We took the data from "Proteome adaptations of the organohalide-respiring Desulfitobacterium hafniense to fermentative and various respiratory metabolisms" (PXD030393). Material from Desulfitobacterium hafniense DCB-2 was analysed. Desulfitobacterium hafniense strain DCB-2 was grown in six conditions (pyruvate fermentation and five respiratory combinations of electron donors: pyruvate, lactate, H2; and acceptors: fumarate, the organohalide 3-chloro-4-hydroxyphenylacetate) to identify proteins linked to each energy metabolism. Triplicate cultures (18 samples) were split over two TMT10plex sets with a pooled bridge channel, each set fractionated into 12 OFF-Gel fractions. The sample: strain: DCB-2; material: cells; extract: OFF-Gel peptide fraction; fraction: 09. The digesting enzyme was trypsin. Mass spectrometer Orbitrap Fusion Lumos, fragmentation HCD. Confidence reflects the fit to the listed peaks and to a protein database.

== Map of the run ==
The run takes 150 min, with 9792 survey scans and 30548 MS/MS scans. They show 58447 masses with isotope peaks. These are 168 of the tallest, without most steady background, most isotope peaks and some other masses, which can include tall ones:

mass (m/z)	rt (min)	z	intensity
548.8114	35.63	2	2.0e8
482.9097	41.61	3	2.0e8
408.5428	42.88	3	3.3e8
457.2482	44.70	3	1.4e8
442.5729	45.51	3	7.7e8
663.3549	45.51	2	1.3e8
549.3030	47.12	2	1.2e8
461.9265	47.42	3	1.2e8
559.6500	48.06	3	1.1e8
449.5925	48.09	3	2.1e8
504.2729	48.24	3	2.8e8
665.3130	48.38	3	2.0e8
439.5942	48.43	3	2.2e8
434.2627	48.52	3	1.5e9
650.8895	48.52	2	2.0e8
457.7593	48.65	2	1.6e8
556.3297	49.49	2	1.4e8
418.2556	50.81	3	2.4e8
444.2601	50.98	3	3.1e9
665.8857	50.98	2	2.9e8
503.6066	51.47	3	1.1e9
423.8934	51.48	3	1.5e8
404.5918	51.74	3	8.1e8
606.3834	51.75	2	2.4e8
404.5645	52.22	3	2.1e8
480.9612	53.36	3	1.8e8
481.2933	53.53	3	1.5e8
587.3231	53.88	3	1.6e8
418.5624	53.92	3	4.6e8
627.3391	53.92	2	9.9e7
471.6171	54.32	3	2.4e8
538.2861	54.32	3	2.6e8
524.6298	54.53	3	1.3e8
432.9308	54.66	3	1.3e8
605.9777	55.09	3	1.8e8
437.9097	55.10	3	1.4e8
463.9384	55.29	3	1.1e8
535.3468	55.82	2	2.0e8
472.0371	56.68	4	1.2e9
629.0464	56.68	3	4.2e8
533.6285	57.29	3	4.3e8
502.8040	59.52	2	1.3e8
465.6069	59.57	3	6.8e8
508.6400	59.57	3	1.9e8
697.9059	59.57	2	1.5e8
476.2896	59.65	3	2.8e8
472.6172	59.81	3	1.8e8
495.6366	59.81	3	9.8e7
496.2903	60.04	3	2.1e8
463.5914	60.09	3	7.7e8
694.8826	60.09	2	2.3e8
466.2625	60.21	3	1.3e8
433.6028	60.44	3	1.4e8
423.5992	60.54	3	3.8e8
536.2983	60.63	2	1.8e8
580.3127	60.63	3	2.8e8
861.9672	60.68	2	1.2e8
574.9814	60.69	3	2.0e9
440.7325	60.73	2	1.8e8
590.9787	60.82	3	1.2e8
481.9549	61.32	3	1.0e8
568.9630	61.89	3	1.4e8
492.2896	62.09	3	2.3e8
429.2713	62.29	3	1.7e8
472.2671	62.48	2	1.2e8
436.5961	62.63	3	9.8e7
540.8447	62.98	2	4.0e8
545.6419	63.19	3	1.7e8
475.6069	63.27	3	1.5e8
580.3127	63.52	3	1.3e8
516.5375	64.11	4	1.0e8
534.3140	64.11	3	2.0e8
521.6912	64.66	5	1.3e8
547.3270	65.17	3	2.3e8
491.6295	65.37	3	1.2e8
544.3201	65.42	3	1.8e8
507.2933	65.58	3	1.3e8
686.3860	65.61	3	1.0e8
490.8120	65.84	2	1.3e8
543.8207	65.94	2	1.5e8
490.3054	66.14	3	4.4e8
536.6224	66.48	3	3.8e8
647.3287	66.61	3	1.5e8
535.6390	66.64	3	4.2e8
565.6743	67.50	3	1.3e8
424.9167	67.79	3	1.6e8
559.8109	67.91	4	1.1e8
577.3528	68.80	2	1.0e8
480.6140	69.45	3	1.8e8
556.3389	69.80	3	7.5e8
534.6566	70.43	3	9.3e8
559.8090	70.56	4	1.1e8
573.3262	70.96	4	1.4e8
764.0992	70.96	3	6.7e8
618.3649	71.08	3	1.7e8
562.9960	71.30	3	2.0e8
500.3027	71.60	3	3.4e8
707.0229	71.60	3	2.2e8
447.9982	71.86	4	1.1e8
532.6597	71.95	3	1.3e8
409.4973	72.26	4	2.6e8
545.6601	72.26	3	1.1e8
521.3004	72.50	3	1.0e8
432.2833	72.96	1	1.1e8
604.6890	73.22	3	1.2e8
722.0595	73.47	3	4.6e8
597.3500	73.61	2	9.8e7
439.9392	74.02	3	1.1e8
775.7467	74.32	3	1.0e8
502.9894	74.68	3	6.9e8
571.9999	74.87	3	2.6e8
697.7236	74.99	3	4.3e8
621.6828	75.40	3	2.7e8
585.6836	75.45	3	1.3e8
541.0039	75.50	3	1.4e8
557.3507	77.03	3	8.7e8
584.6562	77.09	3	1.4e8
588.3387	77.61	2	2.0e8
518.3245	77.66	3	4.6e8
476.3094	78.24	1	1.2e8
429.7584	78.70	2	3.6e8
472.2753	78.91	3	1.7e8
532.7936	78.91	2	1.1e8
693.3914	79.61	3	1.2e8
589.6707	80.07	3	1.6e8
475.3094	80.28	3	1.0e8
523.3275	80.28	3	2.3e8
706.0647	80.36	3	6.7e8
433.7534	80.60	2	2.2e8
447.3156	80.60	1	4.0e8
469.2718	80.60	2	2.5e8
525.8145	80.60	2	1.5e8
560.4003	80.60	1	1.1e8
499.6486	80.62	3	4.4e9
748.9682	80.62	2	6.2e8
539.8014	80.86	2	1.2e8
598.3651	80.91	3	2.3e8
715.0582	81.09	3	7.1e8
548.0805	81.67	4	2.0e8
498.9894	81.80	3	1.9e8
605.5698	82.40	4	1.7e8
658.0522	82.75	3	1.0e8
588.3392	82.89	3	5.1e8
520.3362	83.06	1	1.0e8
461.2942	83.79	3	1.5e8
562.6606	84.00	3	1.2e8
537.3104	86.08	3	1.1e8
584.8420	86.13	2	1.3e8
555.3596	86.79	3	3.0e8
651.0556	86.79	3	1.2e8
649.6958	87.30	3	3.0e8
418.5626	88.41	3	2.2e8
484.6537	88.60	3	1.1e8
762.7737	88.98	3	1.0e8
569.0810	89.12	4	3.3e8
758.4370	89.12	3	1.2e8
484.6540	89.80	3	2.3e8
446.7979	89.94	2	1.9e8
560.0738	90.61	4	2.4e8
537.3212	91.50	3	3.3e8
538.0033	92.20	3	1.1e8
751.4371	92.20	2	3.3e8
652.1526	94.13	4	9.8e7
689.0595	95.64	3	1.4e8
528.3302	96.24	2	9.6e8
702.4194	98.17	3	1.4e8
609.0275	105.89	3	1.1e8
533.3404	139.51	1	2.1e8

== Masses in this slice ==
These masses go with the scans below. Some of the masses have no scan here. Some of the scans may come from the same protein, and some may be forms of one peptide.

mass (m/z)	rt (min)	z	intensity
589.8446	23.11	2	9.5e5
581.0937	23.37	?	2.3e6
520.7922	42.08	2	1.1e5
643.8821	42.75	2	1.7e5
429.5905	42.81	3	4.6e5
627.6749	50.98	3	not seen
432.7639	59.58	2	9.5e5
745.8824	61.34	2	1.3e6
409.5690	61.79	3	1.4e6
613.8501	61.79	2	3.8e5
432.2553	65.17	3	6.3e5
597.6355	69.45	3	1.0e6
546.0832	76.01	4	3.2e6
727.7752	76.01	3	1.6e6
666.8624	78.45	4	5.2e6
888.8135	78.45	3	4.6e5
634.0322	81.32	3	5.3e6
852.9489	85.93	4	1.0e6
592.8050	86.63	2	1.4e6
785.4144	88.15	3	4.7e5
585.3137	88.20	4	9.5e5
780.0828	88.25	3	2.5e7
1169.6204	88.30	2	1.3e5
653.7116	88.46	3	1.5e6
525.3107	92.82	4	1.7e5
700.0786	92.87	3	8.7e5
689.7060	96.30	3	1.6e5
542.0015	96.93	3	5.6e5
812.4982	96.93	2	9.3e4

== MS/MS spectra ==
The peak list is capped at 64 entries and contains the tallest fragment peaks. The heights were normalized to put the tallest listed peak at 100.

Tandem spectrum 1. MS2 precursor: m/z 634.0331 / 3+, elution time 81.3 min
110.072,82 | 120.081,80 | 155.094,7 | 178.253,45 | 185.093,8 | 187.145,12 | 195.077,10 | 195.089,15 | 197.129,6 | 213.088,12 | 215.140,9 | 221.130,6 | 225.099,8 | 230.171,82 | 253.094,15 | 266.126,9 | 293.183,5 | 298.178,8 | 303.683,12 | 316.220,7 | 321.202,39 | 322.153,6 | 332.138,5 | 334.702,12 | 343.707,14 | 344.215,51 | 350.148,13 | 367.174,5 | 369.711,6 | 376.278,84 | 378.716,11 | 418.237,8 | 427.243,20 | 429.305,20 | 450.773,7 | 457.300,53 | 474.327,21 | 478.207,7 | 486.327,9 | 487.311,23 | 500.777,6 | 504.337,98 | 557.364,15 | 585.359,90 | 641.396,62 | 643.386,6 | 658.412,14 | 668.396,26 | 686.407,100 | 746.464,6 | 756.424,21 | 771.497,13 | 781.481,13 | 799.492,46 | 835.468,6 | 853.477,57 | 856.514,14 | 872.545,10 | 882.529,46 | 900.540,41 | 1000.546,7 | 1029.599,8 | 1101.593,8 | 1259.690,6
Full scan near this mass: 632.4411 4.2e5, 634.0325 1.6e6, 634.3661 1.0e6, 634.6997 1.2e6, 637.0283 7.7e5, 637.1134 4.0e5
Assignment: [TMT6plex]-NLQTLTFPDHQK[TMT6plex] 99%
Assignments: 686.407 is b4 | 504.337 is y2 | 585.359 is b3 | 376.278 is y1 | 110.072 is imm. H | 230.171 is tag ion | 120.081 is imm. F | 641.396 is y3 | 853.477 is y5 | 457.300 is b2 | 344.215 is b1 | 799.492 is b5 | 882.529 is b6-H2O | 900.540 is b6 | 321.202 is y3 2+ | 668.396 is b4-H2O | 487.311 is y2-NH3 | 756.424 is y4 | 429.305 is a2 | 427.243 is y5 2+ | 557.364 is a3 | 253.094 is internal DH | 658.412 is a4 | 350.148 is internal PDH | 771.497 is a5 | 781.481 is b5-H2O | 187.145 is internal TL-CO | 213.088 is internal PD | 378.716 is y4 2+ | 872.545 is a6 | 266.126 is internal HQ | 215.140 is internal TL | 486.327 is y2-H2O | 418.237 is y5-H2O 2+ | 1101.593 is y7 | 1029.599 is b7-H2O | 185.093 is internal PD-CO | 225.099 is internal DH-CO | 316.220 is a1 | 1000.546 is y6 | 478.207 is internal PDHQ | 197.129 is internal TL-H2O | 500.777 is y6 2+ | 1259.690 is b9 | 835.468 is y5-H2O | 369.711 is y4-H2O 2+

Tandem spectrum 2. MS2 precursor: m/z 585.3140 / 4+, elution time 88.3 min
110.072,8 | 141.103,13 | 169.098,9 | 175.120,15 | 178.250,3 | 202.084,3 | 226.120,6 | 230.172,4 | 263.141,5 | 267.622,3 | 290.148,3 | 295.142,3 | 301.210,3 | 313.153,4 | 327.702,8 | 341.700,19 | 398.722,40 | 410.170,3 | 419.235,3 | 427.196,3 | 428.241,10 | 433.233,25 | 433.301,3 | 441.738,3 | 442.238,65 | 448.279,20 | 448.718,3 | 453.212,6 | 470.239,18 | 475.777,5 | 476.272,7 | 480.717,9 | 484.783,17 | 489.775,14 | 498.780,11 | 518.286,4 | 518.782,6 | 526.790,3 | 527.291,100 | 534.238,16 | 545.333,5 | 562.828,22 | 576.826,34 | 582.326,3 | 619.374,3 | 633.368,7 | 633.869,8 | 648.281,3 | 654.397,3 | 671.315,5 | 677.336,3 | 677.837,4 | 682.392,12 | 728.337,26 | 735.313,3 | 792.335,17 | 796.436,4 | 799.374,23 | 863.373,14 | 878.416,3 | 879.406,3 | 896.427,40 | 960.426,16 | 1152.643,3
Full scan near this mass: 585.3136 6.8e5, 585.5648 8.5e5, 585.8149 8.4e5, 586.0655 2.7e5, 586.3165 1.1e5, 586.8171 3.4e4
Assignment: [TMT6plex]-AFPHNSIGVILPAGSNPM[Oxidation]DR 99%
Assignments: 527.291 is b8 2+ | 442.238 is b6 2+ | 398.722 is b5 2+ | 896.427 is y9-CH4SO | 576.826 is b9 2+ | 728.337 is y7-CH4SO | 433.233 is b6-H2O 2+ | 799.374 is y8-CH4SO | 448.279 is b2 | 341.700 is b4 2+ | 470.239 is y4-CH4SO | 792.335 is y7 | 534.238 is y4 | 960.426 is y9 | 175.120 is y1 | 863.373 is y8 | 489.775 is b7-H2O 2+ | 141.103 is internal PA-CO | 682.392 is b4 | 498.780 is b7 2+ | 169.098 is internal PA | 480.717 is y9 2+ | 110.072 is imm. H | 633.869 is b10 2+ 13C | 633.368 is b10 2+ | 226.120 is internal PAG | 518.782 is b8-NH3 2+ | 545.333 is b3 | 671.315 is y6-CH4SO | 518.286 is b8-H2O 2+ | 313.153 is internal PAGS | 796.436 is b5 | 230.172 is tag ion | 427.196 is internal PAGSN | 648.281 is y5 | 1152.643 is b9 | 654.397 is a4 | 301.210 is b1 | 735.313 is y6 | 267.622 is y4 2+ | 448.718 is y9-CH4SO 2+ | 202.084 is internal NS | 290.148 is y2

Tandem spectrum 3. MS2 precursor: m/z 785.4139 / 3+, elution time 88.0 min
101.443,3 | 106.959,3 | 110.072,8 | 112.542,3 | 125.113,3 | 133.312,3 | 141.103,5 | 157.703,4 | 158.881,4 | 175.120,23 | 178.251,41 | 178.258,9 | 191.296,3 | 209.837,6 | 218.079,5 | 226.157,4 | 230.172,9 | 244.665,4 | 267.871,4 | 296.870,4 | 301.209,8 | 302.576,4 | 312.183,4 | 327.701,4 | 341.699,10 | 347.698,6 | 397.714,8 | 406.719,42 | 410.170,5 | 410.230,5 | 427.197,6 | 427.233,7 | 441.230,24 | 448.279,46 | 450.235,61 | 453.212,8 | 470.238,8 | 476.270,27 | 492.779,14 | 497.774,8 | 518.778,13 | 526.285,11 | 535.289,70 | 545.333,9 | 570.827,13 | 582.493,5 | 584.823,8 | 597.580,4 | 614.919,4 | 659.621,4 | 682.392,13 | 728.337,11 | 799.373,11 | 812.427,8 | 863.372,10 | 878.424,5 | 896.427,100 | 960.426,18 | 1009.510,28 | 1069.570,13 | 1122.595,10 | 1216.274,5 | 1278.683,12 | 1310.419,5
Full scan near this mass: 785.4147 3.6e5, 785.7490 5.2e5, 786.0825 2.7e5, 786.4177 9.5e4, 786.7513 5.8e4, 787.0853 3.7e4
Assignment: unknown

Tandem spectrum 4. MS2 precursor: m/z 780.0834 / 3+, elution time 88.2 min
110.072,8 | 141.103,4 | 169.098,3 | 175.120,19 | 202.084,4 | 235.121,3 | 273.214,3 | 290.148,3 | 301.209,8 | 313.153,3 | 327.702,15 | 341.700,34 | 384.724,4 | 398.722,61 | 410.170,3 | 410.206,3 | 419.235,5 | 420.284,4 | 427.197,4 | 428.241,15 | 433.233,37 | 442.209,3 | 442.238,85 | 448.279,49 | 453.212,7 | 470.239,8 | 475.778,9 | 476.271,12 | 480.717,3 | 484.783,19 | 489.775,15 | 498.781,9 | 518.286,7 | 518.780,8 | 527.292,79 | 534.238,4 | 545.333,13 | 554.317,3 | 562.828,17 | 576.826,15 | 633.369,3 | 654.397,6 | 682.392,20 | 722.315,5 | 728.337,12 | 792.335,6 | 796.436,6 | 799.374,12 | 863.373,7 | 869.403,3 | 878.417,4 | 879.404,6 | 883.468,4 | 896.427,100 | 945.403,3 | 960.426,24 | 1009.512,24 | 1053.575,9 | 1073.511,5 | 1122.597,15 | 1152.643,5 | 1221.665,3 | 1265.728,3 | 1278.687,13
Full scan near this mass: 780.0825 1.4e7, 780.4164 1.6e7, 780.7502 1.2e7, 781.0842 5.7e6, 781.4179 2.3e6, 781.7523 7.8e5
Same neutral mass as scan 2, in a different charge state and at about the same time. The peaks in common include that scan's b10 2+, y1, y2, y4, y7, y8, y9 and y9 2+.
Assignment: [TMT6plex]-AFPHNSIGVILPAGSNPM[Oxidation]DR 99%
Assignments: 896.427 is y9-CH4SO | 442.238 is b6 2+ | 527.292 is b8 2+ | 398.722 is b5 2+ | 448.279 is b2 | 433.233 is b6-H2O 2+ | 341.700 is b4 2+ | 960.426 is y9 | 1009.512 is y10-CH4SO | 682.392 is b4 | 175.120 is y1 | 576.826 is b9 2+ | 489.775 is b7-H2O 2+ | 1122.597 is y11-CH4SO | 1278.687 is y13-CH4SO | 545.333 is b3 | 799.374 is y8-CH4SO | 728.337 is y7-CH4SO | 498.781 is b7 2+ | 1053.575 is b8 | 518.780 is b8-NH3 2+ | 301.209 is b1 | 470.239 is y4-CH4SO | 110.072 is imm. H | 518.286 is b8-H2O 2+ | 863.373 is y8 | 654.397 is a4 | 792.335 is y7 | 796.436 is b5 | 1152.643 is b9 | 1073.511 is y10 | 427.197 is internal PAGSN | 141.103 is internal PA-CO | 420.284 is a2 | 202.084 is internal NS | 883.468 is b6 | 534.238 is y4 | 313.153 is internal PAGS | 290.148 is y2 | 480.717 is y9 2+ | 169.098 is internal PA | 1221.665 is y12-CH4SO | 1265.728 is b10 | 273.214 is a1 | 633.369 is b10 2+ | 235.121 is internal PH

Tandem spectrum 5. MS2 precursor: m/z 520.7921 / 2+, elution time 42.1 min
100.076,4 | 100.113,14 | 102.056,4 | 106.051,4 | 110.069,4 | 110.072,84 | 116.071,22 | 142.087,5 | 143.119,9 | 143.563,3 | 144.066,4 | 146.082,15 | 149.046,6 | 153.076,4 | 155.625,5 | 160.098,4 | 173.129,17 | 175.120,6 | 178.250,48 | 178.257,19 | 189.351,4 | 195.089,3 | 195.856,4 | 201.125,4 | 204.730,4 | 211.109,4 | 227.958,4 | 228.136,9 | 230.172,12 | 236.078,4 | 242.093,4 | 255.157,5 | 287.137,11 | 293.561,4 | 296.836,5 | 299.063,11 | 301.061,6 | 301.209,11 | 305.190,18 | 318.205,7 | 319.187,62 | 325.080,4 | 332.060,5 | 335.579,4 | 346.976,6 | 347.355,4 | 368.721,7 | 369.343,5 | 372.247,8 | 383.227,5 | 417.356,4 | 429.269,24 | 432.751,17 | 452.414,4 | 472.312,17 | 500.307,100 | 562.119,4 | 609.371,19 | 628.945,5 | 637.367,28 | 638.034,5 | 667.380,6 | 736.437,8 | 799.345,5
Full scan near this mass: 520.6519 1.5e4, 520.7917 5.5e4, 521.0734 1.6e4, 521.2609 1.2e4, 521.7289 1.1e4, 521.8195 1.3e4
Assignment: [TMT6plex]-AAGAHVQAS 99%
Assignments: 500.307 is b4 | 110.072 is imm. H | 319.187 is b5 2+ | 637.367 is b5 | 429.269 is b3 | 609.371 is a5 | 432.751 is b7 2+ | 472.312 is a4 | 230.172 is tag ion | 287.137 is y3-H2O | 301.209 is b1 | 228.136 is internal VQ | 372.247 is b2 | 736.437 is b6 | 368.721 is b6 2+ | 106.051 is y1

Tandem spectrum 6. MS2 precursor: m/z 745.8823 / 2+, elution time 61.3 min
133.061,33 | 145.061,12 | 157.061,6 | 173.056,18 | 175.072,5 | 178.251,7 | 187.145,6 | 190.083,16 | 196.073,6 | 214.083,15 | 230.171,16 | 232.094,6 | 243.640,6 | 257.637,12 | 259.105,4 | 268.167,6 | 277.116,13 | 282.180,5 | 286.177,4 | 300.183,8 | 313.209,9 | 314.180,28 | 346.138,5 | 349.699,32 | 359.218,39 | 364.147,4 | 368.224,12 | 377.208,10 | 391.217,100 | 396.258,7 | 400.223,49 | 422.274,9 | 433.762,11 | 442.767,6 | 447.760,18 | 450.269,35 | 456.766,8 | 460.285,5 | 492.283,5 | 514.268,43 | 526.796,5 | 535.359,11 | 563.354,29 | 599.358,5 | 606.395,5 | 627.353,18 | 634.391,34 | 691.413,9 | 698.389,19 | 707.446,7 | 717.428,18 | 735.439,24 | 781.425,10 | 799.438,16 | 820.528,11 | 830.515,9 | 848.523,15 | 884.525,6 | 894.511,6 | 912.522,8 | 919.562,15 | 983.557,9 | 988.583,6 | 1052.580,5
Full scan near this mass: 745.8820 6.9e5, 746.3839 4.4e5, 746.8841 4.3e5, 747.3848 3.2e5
Assignment: [TMT6plex]-M[Oxidation]HLATLASGSSGN 98%
Assignments: 514.268 is b2 | 450.269 is b2-CH4SO | 634.391 is b4-CH4SO | 133.061 is y1 | 563.354 is b3-CH4SO | 735.439 is b5-CH4SO | 698.389 is b4 | 627.353 is b3 | 447.760 is b6-H2O 2+ | 173.056 is y2-NH3 | 799.438 is b5 | 190.083 is y2 | 230.171 is tag ion | 848.523 is b6-CH4SO | 919.562 is b7-CH4SO | 214.083 is internal SGS-H2O | 277.116 is y3 | 377.208 is b1 | 781.425 is b5-H2O | 983.557 is b7 | 912.522 is b6 | 456.766 is b6 2+ | 894.511 is b6-H2O | 268.167 is internal LAT-H2O | 232.094 is internal SGS | 884.525 is a6 | 346.138 is y4-H2O | 492.283 is b7 2+ | 526.796 is b8-H2O 2+ | 599.358 is a3 | 1052.580 is b8-H2O | 259.105 is y3-H2O | 286.177 is internal LAT | 364.147 is y4

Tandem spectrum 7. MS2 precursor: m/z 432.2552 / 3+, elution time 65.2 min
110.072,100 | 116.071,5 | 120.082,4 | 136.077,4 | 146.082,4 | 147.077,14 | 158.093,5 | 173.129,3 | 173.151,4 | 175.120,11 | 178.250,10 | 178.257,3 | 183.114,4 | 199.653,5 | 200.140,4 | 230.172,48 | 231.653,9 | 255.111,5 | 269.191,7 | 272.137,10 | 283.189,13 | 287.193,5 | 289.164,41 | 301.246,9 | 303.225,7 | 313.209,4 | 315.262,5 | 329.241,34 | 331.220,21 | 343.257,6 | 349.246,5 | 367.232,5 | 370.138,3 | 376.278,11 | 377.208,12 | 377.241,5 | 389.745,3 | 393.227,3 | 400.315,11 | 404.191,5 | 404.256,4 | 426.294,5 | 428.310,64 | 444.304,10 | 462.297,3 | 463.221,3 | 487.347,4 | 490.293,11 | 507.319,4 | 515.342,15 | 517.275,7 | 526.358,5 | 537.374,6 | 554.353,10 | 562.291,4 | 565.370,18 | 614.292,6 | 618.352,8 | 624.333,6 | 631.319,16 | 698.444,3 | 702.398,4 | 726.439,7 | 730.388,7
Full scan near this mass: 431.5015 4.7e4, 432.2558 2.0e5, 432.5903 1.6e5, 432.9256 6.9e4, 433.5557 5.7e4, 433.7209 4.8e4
Assignment: [TMT6plex]-VVHVNLDNR 99%
Assignments: 110.072 is imm. H | 428.310 is b2 | 230.172 is tag ion | 289.164 is y2 | 329.241 is b1 | 565.370 is b3 | 631.319 is y5 | 283.189 is b3 2+ | 175.120 is y1 | 400.315 is a2 | 272.137 is y2-NH3 | 301.246 is a1 | 730.388 is y6 | 517.275 is y4 | 614.292 is y5-NH3 | 537.374 is a3 | 158.093 is y1-NH3 | 404.191 is y3 | 389.745 is b5 2+

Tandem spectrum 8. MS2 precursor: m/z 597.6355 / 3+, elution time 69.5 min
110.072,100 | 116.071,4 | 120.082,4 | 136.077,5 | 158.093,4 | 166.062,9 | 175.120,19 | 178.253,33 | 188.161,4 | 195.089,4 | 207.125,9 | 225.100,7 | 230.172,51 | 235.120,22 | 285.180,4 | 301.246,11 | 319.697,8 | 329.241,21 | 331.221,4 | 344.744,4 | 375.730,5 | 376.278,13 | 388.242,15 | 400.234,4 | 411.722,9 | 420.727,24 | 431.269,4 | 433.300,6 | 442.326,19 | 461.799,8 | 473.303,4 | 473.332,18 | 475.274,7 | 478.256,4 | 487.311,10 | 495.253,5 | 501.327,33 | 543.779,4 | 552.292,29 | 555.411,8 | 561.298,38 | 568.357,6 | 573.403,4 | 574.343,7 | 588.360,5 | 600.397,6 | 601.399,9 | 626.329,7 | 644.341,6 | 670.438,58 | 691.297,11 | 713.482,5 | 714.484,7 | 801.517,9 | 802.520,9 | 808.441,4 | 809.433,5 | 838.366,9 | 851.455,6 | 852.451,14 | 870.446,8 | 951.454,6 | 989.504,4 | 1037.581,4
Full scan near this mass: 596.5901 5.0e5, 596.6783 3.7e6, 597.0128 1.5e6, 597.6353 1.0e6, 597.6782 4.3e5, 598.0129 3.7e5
Assignment: [TMT6plex]-TGIHSDLFGQGNC[Carbamidomethyl]R 99%
Assignments: 110.072 is imm. H | 230.172 is tag ion | 501.327 is b3 | 420.727 is b6 2+ | 175.120 is y1 | 473.332 is a3 | 388.242 is b2 | 691.297 is y6 | 411.722 is b6-H2O 2+ | 838.366 is y7 | 319.697 is b4 2+ | 225.100 is y3 2+ | 951.454 is y8 | 331.221 is b1 | 120.082 is imm. F | 158.093 is y1-NH3

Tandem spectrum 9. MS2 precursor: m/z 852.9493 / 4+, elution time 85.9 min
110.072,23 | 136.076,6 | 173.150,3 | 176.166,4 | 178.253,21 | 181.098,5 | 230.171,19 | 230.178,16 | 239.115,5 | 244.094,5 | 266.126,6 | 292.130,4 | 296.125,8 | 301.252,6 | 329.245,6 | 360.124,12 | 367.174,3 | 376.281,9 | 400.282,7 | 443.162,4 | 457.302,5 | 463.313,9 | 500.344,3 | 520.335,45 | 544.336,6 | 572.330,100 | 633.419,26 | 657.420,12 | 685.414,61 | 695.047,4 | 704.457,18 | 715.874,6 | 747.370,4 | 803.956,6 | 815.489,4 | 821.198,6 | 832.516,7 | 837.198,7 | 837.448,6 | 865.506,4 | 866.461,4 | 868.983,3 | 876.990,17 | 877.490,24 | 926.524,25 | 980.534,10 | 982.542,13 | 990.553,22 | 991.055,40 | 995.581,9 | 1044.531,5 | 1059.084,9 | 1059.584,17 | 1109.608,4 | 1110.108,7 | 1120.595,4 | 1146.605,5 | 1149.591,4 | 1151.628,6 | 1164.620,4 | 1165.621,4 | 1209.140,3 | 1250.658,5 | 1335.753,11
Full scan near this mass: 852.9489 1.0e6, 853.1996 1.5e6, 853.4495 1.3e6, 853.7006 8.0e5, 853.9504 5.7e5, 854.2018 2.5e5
Assignment: [TMT6plex]-VAGDIPM[Oxidation]DM[Oxidation]THQVFNRPGSVYQALGSK[TMT6plex] 99%
Assignments: 572.330 is b4 | 685.414 is b5 | 520.335 is y3 | 991.055 is y16 2+ 13C | 633.419 is y4 | 926.524 is y15 2+ | 877.490 is y14 2+ 13C | 110.072 is imm. H | 990.553 is y16 2+ | 230.171 is tag ion | 704.457 is y5 | 876.990 is y14 2+ | 1059.584 is y17 2+ 13C | 657.420 is a5 | 360.124 is internal PM[Oxidation]D | 1335.753 is y11 | 980.534 is b8-CH4SO | 1059.084 is y17 2+ | 463.313 is y2 | 995.581 is y7 | 376.281 is y1 | 832.516 is y6 | 1110.108 is y18 2+ 13C | 400.282 is b2 | 266.126 is internal HQ | 329.245 is b1 | 136.076 is imm. Y | 544.336 is a4 | 244.094 is internal AGD | 457.302 is b3 | 1044.531 is b8 | 239.115 is internal TH | 865.506 is b7-CH4SO | 815.489 is y6-NH3 | 292.130 is internal YQ | 1109.608 is y18 2+ | 367.174 is internal THQ

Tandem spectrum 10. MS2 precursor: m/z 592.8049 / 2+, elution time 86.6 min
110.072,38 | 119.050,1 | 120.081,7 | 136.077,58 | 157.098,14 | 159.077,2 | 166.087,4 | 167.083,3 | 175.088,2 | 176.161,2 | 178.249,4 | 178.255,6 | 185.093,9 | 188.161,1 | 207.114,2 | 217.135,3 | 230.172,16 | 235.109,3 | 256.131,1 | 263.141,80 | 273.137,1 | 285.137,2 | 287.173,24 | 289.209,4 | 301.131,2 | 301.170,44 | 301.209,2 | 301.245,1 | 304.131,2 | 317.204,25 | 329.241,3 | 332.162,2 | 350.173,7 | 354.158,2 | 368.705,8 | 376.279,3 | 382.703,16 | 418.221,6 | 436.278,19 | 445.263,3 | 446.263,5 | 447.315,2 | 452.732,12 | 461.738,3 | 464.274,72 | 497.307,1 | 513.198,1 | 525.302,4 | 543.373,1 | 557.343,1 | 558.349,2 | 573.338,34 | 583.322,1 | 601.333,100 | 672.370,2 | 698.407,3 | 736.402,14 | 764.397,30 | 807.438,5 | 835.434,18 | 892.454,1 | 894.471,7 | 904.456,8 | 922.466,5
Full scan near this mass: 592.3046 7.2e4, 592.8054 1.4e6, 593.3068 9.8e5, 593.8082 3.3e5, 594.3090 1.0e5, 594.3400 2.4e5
Assignment: [TMT6plex]-SFHYASPF 99%
Assignments: 601.333 is b3 | 263.141 is y2 | 464.274 is b2 | 136.077 is imm. Y | 110.072 is imm. H | 573.338 is a3 | 764.397 is b4 | 317.204 is b1 | 436.278 is a2 | 835.434 is b5 | 230.172 is tag ion | 382.703 is b4 2+ | 157.098 is internal SP-CO | 736.402 is a4 | 452.732 is b6-H2O 2+ | 185.093 is internal SP | 904.456 is b6-H2O | 120.081 is imm. F | 894.471 is a6 | 350.173 is y3 | 418.221 is b5 2+ | 922.466 is b6 | 446.263 is b2-H2O | 807.438 is a5 | 166.087 is y1 | 289.209 is a1 | 461.738 is b6 2+ | 167.083 is internal SP-H2O | 235.109 is internal YA | 301.131 is internal HY | 207.114 is internal YA-CO | 285.137 is internal FH | 332.162 is y3-H2O | 159.077 is internal AS | 583.322 is b3-H2O | 273.137 is internal HY-CO | 256.131 is internal ASP

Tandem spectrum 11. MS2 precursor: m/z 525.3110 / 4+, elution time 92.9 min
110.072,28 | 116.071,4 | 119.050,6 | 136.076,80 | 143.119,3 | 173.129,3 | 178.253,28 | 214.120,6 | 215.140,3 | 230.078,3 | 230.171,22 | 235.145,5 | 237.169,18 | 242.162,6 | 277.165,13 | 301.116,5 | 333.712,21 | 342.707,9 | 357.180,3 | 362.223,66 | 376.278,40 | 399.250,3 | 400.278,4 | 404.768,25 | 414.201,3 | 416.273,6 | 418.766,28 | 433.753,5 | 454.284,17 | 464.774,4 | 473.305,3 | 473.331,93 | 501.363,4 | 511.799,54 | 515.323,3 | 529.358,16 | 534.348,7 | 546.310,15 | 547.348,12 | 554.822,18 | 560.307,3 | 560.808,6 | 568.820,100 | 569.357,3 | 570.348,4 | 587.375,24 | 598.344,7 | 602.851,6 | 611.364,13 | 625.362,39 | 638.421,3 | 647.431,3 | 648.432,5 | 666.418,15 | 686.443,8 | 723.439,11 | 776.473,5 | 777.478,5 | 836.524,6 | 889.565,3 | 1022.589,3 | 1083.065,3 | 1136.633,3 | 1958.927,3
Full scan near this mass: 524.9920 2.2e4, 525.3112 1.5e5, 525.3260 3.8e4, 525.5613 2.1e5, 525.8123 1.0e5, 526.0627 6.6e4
Assignment: [TMT6plex]-VSLHGIADNLYVNPK[TMT6plex] 99%
Assignments: 568.820 is b9 2+ | 473.331 is y2 | 136.076 is imm. Y | 362.223 is b5 2+ | 511.799 is b8 2+ | 376.278 is y1 | 625.362 is b10 2+ | 418.766 is b6 2+ | 110.072 is imm. H | 587.375 is y3 | 230.171 is tag ion | 333.712 is b4 2+ | 237.169 is y2 2+ | 454.284 is b7 2+ | 529.358 is b3 | 666.418 is b4 | 723.439 is b5 | 686.443 is y4 | 214.120 is internal VN | 416.273 is b2 | 836.524 is b6 | 301.116 is internal ADN | 570.348 is y3-NH3 | 501.363 is a3 | 230.078 is internal DN | 1136.633 is b9 | 414.201 is internal IADN | 638.421 is a4 | 357.180 is internal GIAD | 560.307 is b9-NH3 2+ | 1022.589 is b8

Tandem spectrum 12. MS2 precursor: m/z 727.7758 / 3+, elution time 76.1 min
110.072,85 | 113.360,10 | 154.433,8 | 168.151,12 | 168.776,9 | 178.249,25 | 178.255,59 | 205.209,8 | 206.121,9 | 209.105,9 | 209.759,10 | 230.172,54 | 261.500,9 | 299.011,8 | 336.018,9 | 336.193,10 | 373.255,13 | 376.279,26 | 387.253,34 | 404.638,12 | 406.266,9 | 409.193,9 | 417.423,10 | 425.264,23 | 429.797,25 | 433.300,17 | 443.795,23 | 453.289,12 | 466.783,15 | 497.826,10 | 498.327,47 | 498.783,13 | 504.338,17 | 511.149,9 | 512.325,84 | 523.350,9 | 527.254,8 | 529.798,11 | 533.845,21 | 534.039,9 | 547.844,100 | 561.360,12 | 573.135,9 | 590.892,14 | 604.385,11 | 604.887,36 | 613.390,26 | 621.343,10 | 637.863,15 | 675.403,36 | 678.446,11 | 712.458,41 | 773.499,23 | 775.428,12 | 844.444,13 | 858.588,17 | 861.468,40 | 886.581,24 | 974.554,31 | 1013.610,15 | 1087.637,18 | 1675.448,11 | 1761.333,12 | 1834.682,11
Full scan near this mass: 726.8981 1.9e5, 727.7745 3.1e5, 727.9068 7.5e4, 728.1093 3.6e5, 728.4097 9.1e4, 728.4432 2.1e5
Assignment: [TMT6plex]-K[TMT6plex]GEIHALLGENGAGK[TMT6plex] 99%
Assignments: 547.844 is b6 2+ | 110.072 is imm. H | 512.325 is b5 2+ | 230.172 is tag ion | 861.468 is y7 | 675.403 is y5 | 387.253 is b3 2+ | 974.554 is y8 | 376.279 is y1 | 886.581 is b4 | 443.795 is b4 2+ | 773.499 is b3 | 1087.637 is y9 | 504.338 is y3 | 433.300 is y2 | 858.588 is a4 | 844.444 is y7-NH3 | 561.360 is y4 | 604.385 is b7 2+ | 209.105 is internal HA

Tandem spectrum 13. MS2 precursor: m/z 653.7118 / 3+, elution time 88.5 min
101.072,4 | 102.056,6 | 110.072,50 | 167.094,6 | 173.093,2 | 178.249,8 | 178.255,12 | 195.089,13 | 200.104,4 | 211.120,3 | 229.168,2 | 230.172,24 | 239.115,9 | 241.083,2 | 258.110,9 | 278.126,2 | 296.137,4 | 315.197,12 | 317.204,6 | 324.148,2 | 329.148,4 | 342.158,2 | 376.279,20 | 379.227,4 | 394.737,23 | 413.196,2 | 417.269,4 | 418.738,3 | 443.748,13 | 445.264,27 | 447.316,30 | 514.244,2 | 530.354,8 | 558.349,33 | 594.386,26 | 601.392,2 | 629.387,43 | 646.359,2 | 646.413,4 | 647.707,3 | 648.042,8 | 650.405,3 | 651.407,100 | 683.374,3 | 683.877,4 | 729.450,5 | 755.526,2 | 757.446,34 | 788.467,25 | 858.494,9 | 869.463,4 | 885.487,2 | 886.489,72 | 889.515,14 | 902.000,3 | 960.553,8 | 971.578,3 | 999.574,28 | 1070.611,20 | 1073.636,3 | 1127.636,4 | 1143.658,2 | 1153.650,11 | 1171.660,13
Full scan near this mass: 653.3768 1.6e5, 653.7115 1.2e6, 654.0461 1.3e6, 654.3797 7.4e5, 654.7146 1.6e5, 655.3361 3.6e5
Assignment: [TMT6plex]-SQIAQELATHGFAK[TMT6plex] 99%
Assignments: 651.407 is y4 | 886.489 is b6 | 110.072 is imm. H | 629.387 is b4 | 757.446 is b5 | 558.349 is b3 | 447.316 is y2 | 999.574 is b7 | 445.264 is b2 | 594.386 is y3 | 788.467 is y5 | 230.172 is tag ion | 394.737 is y5 2+ | 376.279 is y1 | 1070.611 is b8 | 889.515 is y6 | 195.089 is internal HG | 1171.660 is b9 | 1153.650 is b9-H2O | 858.494 is a6 | 258.110 is internal QE | 239.115 is internal TH | 960.553 is y7 | 530.354 is a3 | 648.042 is precursor-NH3 3+ | 167.094 is internal HG-CO | 102.056 is imm. E | 317.204 is b1 | 729.450 is a5 | 683.877 is b11 2+ 13C | 200.104 is internal AQ | 296.137 is internal THG | 329.148 is internal AQE | 101.072 is imm. Q | 417.269 is a2 | 869.463 is b6-NH3 | 211.120 is internal TH-CO | 647.707 is precursor-H2O 3+ | 683.374 is b11 2+ | 971.578 is a7 | 1073.636 is y8 | 342.158 is internal HGF | 413.196 is internal HGFA | 173.093 is internal AT | 601.392 is a4 | 1143.658 is a9 | 278.126 is internal THG-H2O

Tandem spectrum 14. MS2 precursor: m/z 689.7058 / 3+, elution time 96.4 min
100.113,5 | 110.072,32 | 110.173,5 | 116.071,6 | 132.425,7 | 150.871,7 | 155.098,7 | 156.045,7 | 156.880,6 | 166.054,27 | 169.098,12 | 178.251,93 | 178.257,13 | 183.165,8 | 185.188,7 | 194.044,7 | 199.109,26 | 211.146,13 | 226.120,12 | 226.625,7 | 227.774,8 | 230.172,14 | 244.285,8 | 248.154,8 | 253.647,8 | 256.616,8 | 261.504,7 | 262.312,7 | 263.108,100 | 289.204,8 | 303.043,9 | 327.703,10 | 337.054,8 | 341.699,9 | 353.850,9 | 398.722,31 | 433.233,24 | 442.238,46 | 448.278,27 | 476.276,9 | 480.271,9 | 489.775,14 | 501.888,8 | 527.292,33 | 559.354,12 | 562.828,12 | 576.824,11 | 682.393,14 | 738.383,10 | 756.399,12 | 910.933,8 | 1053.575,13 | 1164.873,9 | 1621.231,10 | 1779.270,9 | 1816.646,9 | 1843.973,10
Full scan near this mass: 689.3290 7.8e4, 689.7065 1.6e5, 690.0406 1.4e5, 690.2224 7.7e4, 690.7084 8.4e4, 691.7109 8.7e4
Against scan 2, this peptide measures about 271.13 Da lighter. Recurring here: scan 2's b2, b4, b4 2+, b5 2+, b6 2+, b8 2+ and b9 2+. Shifted by that mass: that scan's y4 to 263.108 (y2 here).
Assignment: [TMT6plex]-AFPHNSIGVILPAGSNPM[Oxidation] 90%
Assignments: 263.108 is y2 | 442.238 is b6 2+ | 527.292 is b8 2+ | 110.072 is imm. H | 398.722 is b5 2+ | 166.054 is y1 | 448.278 is b2 | 199.109 is y2-CH4SO | 433.233 is b6-H2O 2+ | 230.172 is tag ion | 489.775 is b7-H2O 2+ | 682.393 is b4 | 1053.575 is b8 | 211.146 is internal LP | 169.098 is internal PA | 226.120 is internal PAG | 576.824 is b9 2+ | 738.383 is y8-CH4SO | 341.699 is b4 2+

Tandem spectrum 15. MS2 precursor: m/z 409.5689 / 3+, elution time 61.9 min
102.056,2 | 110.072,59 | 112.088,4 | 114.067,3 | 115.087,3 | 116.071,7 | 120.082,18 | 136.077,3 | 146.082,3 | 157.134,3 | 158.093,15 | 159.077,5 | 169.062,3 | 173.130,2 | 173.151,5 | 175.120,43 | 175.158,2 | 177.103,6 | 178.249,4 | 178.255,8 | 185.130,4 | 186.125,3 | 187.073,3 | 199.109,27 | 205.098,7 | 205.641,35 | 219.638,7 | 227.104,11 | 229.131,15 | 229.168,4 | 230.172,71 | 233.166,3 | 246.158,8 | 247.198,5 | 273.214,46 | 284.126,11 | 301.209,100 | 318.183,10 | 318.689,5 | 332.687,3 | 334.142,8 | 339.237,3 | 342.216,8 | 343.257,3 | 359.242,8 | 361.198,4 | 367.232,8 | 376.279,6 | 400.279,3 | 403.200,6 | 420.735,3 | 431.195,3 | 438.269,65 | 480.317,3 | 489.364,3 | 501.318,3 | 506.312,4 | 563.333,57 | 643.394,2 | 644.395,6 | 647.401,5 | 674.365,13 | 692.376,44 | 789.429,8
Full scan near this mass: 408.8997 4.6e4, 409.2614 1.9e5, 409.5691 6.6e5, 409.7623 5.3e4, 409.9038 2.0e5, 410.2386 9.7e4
Assignment: [TMT6plex]-AHPEGFLAR 99%
Assignments: 301.209 is b1 | 230.172 is tag ion | 438.269 is b2 | 110.072 is imm. H | 563.333 is y5 | 273.214 is a1 | 692.376 is y6 | 175.120 is y1 | 199.109 is internal PE-CO | 120.082 is imm. F | 229.131 is y2-NH3 | 158.093 is y1-NH3 | 674.365 is y6-H2O | 227.104 is internal PE | 284.126 is internal PEG | 318.183 is internal GFL | 334.142 is internal EGF | 789.429 is y7 | 359.242 is y3 | 246.158 is y2 | 342.216 is y3-NH3 | 205.098 is internal GF | 219.638 is b2 2+ | 177.103 is internal GF-CO | 159.077 is internal EG-CO | 361.198 is b5 2+ | 506.312 is y4 | 185.130 is internal LA | 112.088 is imm. R-NH3 | 332.687 is b4 2+ | 157.134 is internal LA-CO | 187.073 is internal EG | 431.195 is internal PEGF | 169.062 is internal EG-H2O | 102.056 is imm. E

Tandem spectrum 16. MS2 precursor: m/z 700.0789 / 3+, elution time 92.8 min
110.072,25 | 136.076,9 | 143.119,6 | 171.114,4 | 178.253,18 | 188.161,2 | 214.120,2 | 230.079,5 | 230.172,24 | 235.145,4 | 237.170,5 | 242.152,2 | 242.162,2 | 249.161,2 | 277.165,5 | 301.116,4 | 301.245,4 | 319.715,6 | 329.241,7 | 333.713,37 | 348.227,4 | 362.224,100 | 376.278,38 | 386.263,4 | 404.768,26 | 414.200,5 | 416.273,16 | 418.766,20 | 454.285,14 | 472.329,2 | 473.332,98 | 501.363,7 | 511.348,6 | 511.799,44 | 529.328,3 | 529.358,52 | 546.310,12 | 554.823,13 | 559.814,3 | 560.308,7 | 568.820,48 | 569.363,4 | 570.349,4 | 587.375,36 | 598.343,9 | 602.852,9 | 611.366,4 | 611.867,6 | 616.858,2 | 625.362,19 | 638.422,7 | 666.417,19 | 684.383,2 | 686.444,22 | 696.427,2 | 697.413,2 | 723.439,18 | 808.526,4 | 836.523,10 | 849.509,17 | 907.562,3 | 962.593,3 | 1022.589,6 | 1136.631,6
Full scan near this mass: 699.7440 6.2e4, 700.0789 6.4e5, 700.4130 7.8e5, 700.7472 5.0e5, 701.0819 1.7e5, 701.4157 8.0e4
The same neutral mass as scan 11, at another charge and at about the same time. The peaks in common include that scan's b9, b9 2+, b10 2+, y1, y2, y2 2+, y3 and y4.
Assignment: [TMT6plex]-VSLHGIADNLYVNPK[TMT6plex] 99%
Assignments: 362.224 is b5 2+ | 473.332 is y2 | 529.358 is b3 | 568.820 is b9 2+ | 511.799 is b8 2+ | 376.278 is y1 | 333.713 is b4 2+ | 587.375 is y3 | 110.072 is imm. H | 230.172 is tag ion | 686.444 is y4 | 418.766 is b6 2+ | 666.417 is b4 | 625.362 is b10 2+ | 723.439 is b5 | 849.509 is y5 | 416.273 is b2 | 454.285 is b7 2+ | 836.523 is b6 | 136.076 is imm. Y | 501.363 is a3 | 638.422 is a4 | 560.308 is b9-NH3 2+ | 329.241 is b1 | 1022.589 is b8 | 1136.631 is b9 | 143.119 is internal GI-CO | 511.348 is b3-H2O | 414.200 is internal IADN | 237.170 is y2 2+ | 230.079 is internal DN | 570.349 is y3-NH3 | 808.526 is a6 | 301.116 is internal ADN | 171.114 is internal GI | 569.363 is y3-H2O | 301.245 is a1 | 559.814 is b9-H2O 2+ | 907.562 is b7 | 962.593 is y6 | 242.152 is internal GIA | 214.120 is internal VN

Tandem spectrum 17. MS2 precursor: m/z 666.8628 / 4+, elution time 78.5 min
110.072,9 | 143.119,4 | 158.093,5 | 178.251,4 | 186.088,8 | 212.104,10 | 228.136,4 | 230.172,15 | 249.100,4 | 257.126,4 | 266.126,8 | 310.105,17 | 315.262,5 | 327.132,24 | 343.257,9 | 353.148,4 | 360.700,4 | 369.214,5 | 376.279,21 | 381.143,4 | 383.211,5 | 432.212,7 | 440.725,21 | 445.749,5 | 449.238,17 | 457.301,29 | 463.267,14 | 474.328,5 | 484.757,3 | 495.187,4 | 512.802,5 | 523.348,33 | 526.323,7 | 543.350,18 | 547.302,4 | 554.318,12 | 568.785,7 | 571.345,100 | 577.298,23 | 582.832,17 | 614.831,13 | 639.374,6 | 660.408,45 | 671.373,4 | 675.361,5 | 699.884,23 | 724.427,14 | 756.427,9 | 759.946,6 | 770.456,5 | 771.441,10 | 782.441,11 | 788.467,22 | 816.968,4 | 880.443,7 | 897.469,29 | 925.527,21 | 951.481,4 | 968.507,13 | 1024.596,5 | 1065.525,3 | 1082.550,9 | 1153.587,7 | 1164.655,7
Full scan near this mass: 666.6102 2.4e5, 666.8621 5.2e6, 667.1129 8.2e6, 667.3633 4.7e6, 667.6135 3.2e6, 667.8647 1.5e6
Assignment: [TMT6plex]-INNPNDANALGIGM[Oxidation]VHQHFK[TMT6plex] 99%
Assignments: 571.345 is b3 | 660.408 is y3 | 523.348 is y2 | 897.469 is b6 | 457.301 is b2 | 327.132 is internal PND | 699.884 is y10 2+ | 788.467 is y4 | 376.279 is y1 | 925.527 is y5 | 543.350 is a3 | 582.832 is y8-CH4SO 2+ | 230.172 is tag ion | 463.267 is y5 2+ | 724.427 is y11-CH4SO 2+ | 614.831 is y8 2+ | 968.507 is b7 | 554.318 is b3-NH3 | 782.441 is b5 | 771.441 is y4-NH3 | 212.104 is internal NP | 110.072 is imm. H | 343.257 is b1 | 1082.550 is b8 | 756.427 is y11 2+ | 186.088 is internal AN | 266.126 is internal HQ | 1153.587 is b9 | 1164.655 is y8-CH4SO | 880.443 is b6-NH3 | 639.374 is y9-CH4SO 2+ | 1024.596 is y6 | 315.262 is a1 | 770.456 is y4-H2O | 158.093 is internal AN-CO | 512.802 is y6 2+ | 671.373 is y9 2+ | 951.481 is b7-NH3 | 228.136 is internal GIG | 257.126 is internal ANA | 1065.525 is b8-NH3

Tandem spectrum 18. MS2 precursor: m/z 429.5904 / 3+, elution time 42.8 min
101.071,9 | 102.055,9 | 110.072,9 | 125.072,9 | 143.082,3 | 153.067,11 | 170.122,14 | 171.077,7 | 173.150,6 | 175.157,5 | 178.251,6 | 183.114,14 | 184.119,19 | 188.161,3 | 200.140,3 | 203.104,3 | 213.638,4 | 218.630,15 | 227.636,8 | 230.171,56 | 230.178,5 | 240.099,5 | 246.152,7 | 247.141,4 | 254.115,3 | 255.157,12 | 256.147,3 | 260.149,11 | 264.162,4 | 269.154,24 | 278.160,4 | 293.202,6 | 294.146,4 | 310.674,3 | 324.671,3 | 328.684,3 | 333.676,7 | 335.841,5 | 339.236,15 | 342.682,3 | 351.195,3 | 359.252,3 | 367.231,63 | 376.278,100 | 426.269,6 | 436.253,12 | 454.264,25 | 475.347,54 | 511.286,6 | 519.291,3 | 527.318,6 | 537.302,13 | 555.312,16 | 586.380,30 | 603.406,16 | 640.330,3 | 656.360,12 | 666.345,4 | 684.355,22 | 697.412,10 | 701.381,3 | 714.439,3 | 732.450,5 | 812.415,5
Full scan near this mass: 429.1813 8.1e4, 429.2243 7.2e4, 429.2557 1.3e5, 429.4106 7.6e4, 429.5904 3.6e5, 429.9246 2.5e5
Assignment: [TMT6plex]-HSTEQVK[TMT6plex] 99%
Assignments: 376.278 is y1 | 367.231 is b1 | 230.171 is tag ion | 475.347 is y2 | 586.380 is y3-NH3 | 454.264 is b2 | 269.154 is b3-H2O 2+ | 684.355 is b4 | 184.119 is b1 2+ | 555.312 is b3 | 603.406 is y3 | 339.236 is a1 | 218.630 is b2-H2O 2+ | 537.302 is b3-H2O | 436.253 is b2-H2O | 656.360 is a4 | 110.072 is imm. H | 101.071 is imm. Q | 102.055 is imm. E | 227.636 is b2 2+ | 333.676 is b4-H2O 2+ | 527.318 is a3 | 426.269 is a2 | 812.415 is b5 | 732.450 is y4 | 666.345 is b4-H2O | 278.160 is b3 2+ | 714.439 is y4-H2O | 342.682 is b4 2+ | 359.252 is y1-NH3

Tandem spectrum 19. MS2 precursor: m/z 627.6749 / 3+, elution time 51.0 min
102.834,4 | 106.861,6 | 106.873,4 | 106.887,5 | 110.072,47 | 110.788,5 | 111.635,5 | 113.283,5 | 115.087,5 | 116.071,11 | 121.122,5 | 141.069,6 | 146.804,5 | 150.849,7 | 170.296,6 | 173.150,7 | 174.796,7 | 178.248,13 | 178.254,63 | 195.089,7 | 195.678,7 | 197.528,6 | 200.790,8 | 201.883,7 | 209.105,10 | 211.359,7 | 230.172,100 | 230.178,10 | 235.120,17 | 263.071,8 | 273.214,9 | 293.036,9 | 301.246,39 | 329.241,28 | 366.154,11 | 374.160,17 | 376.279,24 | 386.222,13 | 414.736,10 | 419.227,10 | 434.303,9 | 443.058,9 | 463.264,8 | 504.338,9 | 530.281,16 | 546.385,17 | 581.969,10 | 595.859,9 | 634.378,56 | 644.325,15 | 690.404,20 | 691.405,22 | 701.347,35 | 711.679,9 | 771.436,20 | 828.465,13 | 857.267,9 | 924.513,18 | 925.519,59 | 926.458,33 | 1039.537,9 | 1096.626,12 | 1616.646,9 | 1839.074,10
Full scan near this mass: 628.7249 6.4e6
Assignment: [TMT6plex]-NGENGPQLAHGSNK[TMT6plex] 99%
Assignments: 230.172 is tag ion | 634.378 is y4 | 110.072 is imm. H | 701.347 is b5 | 926.458 is b7 | 376.279 is y1 | 771.436 is y5 | 530.281 is b3 | 644.325 is b4 | 386.222 is y5 2+ | 1039.537 is b8

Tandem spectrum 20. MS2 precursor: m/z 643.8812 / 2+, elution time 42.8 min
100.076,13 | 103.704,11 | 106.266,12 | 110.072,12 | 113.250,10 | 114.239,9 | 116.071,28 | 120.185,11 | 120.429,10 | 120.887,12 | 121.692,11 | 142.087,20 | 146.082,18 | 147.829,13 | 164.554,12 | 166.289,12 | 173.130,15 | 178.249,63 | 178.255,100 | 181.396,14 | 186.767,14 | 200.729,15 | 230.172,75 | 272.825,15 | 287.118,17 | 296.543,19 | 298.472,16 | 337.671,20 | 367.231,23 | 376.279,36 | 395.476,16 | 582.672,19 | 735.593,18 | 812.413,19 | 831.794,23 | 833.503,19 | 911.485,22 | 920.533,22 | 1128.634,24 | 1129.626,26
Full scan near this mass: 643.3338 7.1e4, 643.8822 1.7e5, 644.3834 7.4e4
Same neutral mass as scan 18, in a different charge state and at about the same time. Shared peaks include that scan's b1, b5 and y1.
Assignment: [TMT6plex]-HSTEQVK[TMT6plex] 95%
Assignments: 230.172 is tag ion | 376.279 is y1 | 367.231 is b1 | 920.533 is y6 | 911.485 is b6 | 812.413 is b5 | 833.503 is y5 | 110.072 is imm. H

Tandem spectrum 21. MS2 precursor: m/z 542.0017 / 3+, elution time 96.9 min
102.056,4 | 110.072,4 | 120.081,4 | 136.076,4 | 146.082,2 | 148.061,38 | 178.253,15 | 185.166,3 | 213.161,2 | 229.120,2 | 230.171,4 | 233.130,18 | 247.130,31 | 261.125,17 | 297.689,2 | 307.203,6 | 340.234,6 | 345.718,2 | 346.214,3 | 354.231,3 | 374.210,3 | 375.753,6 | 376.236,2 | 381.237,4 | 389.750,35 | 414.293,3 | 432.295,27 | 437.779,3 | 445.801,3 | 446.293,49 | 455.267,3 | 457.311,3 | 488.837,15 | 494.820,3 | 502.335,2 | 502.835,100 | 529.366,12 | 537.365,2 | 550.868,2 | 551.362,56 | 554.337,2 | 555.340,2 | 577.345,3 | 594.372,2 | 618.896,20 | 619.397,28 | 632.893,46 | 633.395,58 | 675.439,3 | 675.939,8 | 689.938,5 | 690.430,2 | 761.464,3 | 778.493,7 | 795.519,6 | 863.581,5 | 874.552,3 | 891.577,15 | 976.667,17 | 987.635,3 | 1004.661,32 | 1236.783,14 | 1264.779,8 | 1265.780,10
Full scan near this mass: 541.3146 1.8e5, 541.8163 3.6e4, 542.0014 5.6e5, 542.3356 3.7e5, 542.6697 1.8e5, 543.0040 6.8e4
Assignment: [TMT6plex]-ARHIALLPYIVE 99%
Assignments: 502.835 is b7 2+ | 633.395 is b9 2+ 13C | 551.362 is b8 2+ | 446.293 is b6 2+ | 632.893 is b9 2+ | 148.061 is y1 | 389.750 is b5 2+ | 1004.661 is b7 | 247.130 is y2 | 233.130 is internal PY-CO | 976.667 is a7 | 261.125 is internal PY | 891.577 is b6 | 1236.783 is a9 | 1265.780 is b9 13C | 1264.779 is b9 | 778.493 is b5 | 863.581 is a6 | 381.237 is b5-NH3 2+ | 102.056 is imm. E | 110.072 is imm. H | 230.171 is tag ion | 136.076 is imm. Y | 437.779 is b6-NH3 2+ | 374.210 is internal LPY | 185.166 is internal IV-CO | 457.311 is b2 | 354.231 is b4 2+ | 577.345 is b3-NH3 | 761.464 is b5-NH3 | 987.635 is b7-NH3 | 874.552 is b6-NH3 | 297.689 is b3 2+ | 229.120 is y2-H2O | 594.372 is b3 | 345.718 is b4-NH3 2+ | 690.430 is b4-NH3 | 213.161 is internal IV

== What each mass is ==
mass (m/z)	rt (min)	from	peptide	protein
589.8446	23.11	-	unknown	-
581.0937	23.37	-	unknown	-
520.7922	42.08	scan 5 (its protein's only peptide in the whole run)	[TMT6plex]-AAGAHVQAS	Acetyl-CoA carboxylase, biotin carboxyl carrier protein (B8FQ65) (rests on one peptide)
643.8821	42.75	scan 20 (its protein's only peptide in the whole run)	[TMT6plex]-HSTEQVK[TMT6plex]	Methyl-accepting chemotaxis sensory transducer (B8FP48) (rests on one peptide)
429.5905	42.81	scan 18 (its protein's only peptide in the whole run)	[TMT6plex]-HSTEQVK[TMT6plex]	Methyl-accepting chemotaxis sensory transducer (B8FP48) (rests on one peptide)
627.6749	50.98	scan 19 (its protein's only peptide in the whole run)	[TMT6plex]-NGENGPQLAHGSNK[TMT6plex]	Nitrate reductase gamma subunit (B8G0Q5) (rests on one peptide)
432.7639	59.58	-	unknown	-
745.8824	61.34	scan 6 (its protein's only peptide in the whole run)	[TMT6plex]-M[Oxidation]HLATLASGSSGN	Beta-lactamase domain protein (B8G0H4) (rests on one peptide)
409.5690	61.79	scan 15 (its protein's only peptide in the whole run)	[TMT6plex]-AHPEGFLAR	Putative cell wall binding repeat 2-containing protein (B8FWK9) (rests on one peptide)
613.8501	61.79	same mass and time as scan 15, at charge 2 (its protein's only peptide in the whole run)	[TMT6plex]-AHPEGFLAR	Putative cell wall binding repeat 2-containing protein (B8FWK9) (rests on one peptide)
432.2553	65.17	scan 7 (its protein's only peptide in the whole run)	[TMT6plex]-VVHVNLDNR	Acetolactate synthase (B8G118) (rests on one peptide)
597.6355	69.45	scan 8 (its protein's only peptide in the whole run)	[TMT6plex]-TGIHSDLFGQGNC[Carbamidomethyl]R	Addiction module toxin, RelE/StbE family (B8G1F4) (rests on one peptide)
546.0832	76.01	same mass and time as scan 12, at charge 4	[TMT6plex]-K[TMT6plex]GEIHALLGENGAGK[TMT6plex]	ABC transporter related (B8FSS8)
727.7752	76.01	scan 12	[TMT6plex]-K[TMT6plex]GEIHALLGENGAGK[TMT6plex]	ABC transporter related (B8FSS8)
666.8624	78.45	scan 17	[TMT6plex]-INNPNDANALGIGM[Oxidation]VHQHFK[TMT6plex]	ABC transporter related (B8FSS8)
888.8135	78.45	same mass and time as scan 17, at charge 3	[TMT6plex]-INNPNDANALGIGM[Oxidation]VHQHFK[TMT6plex]	ABC transporter related (B8FSS8)
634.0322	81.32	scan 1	[TMT6plex]-NLQTLTFPDHQK[TMT6plex]	Non-specific serine/threonine protein kinase (B8FUB3)
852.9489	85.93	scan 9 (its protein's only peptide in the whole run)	[TMT6plex]-VAGDIPM[Oxidation]DM[Oxidation]THQVFNRPGSVYQALGSK[TMT6plex]	Uroporphyrinogen decarboxylase (URO-D) domain-containing protein (B8FVZ9) (rests on one peptide)
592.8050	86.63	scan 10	[TMT6plex]-SFHYASPF	Non-specific serine/threonine protein kinase (B8FUB3)
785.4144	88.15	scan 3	unknown	-
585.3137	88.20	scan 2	[TMT6plex]-AFPHNSIGVILPAGSNPM[Oxidation]DR	nadE
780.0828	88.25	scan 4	[TMT6plex]-AFPHNSIGVILPAGSNPM[Oxidation]DR	nadE
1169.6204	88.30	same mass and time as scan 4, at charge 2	[TMT6plex]-AFPHNSIGVILPAGSNPM[Oxidation]DR	nadE
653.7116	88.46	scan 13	[TMT6plex]-SQIAQELATHGFAK[TMT6plex]	Non-specific serine/threonine protein kinase (B8FUB3)
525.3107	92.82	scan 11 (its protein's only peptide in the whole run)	[TMT6plex]-VSLHGIADNLYVNPK[TMT6plex]	Stage 0 sporulation protein A homolog (B8FSX6) (rests on one peptide)
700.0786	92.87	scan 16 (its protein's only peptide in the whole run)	[TMT6plex]-VSLHGIADNLYVNPK[TMT6plex]	Stage 0 sporulation protein A homolog (B8FSX6) (rests on one peptide)
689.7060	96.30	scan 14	[TMT6plex]-AFPHNSIGVILPAGSNPM[Oxidation]	nadE
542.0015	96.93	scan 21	[TMT6plex]-ARHIALLPYIVE	rpsR
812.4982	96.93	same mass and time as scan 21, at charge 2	[TMT6plex]-ARHIALLPYIVE	rpsR

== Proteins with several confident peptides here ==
- Scans 1, 10 and 13: 3 peptides of Non-specific serine/threonine protein kinase (Dhaf_2499, B8FUB3). These scans cover residues 218-225, 334-345 and 869-882 of its 1082 residues.
- Scans 2, 4 and 14: 2 peptides of NH(3)-dependent NAD(+) synthetase (nadE, B8FWX5). These scans cover residues 50-69 of its 255 residues.
- Scans 12 and 17: 2 peptides of ABC transporter related (Dhaf_2258, B8FSS8). These scans cover residues 30-44 and 71-90 of its 514 residues.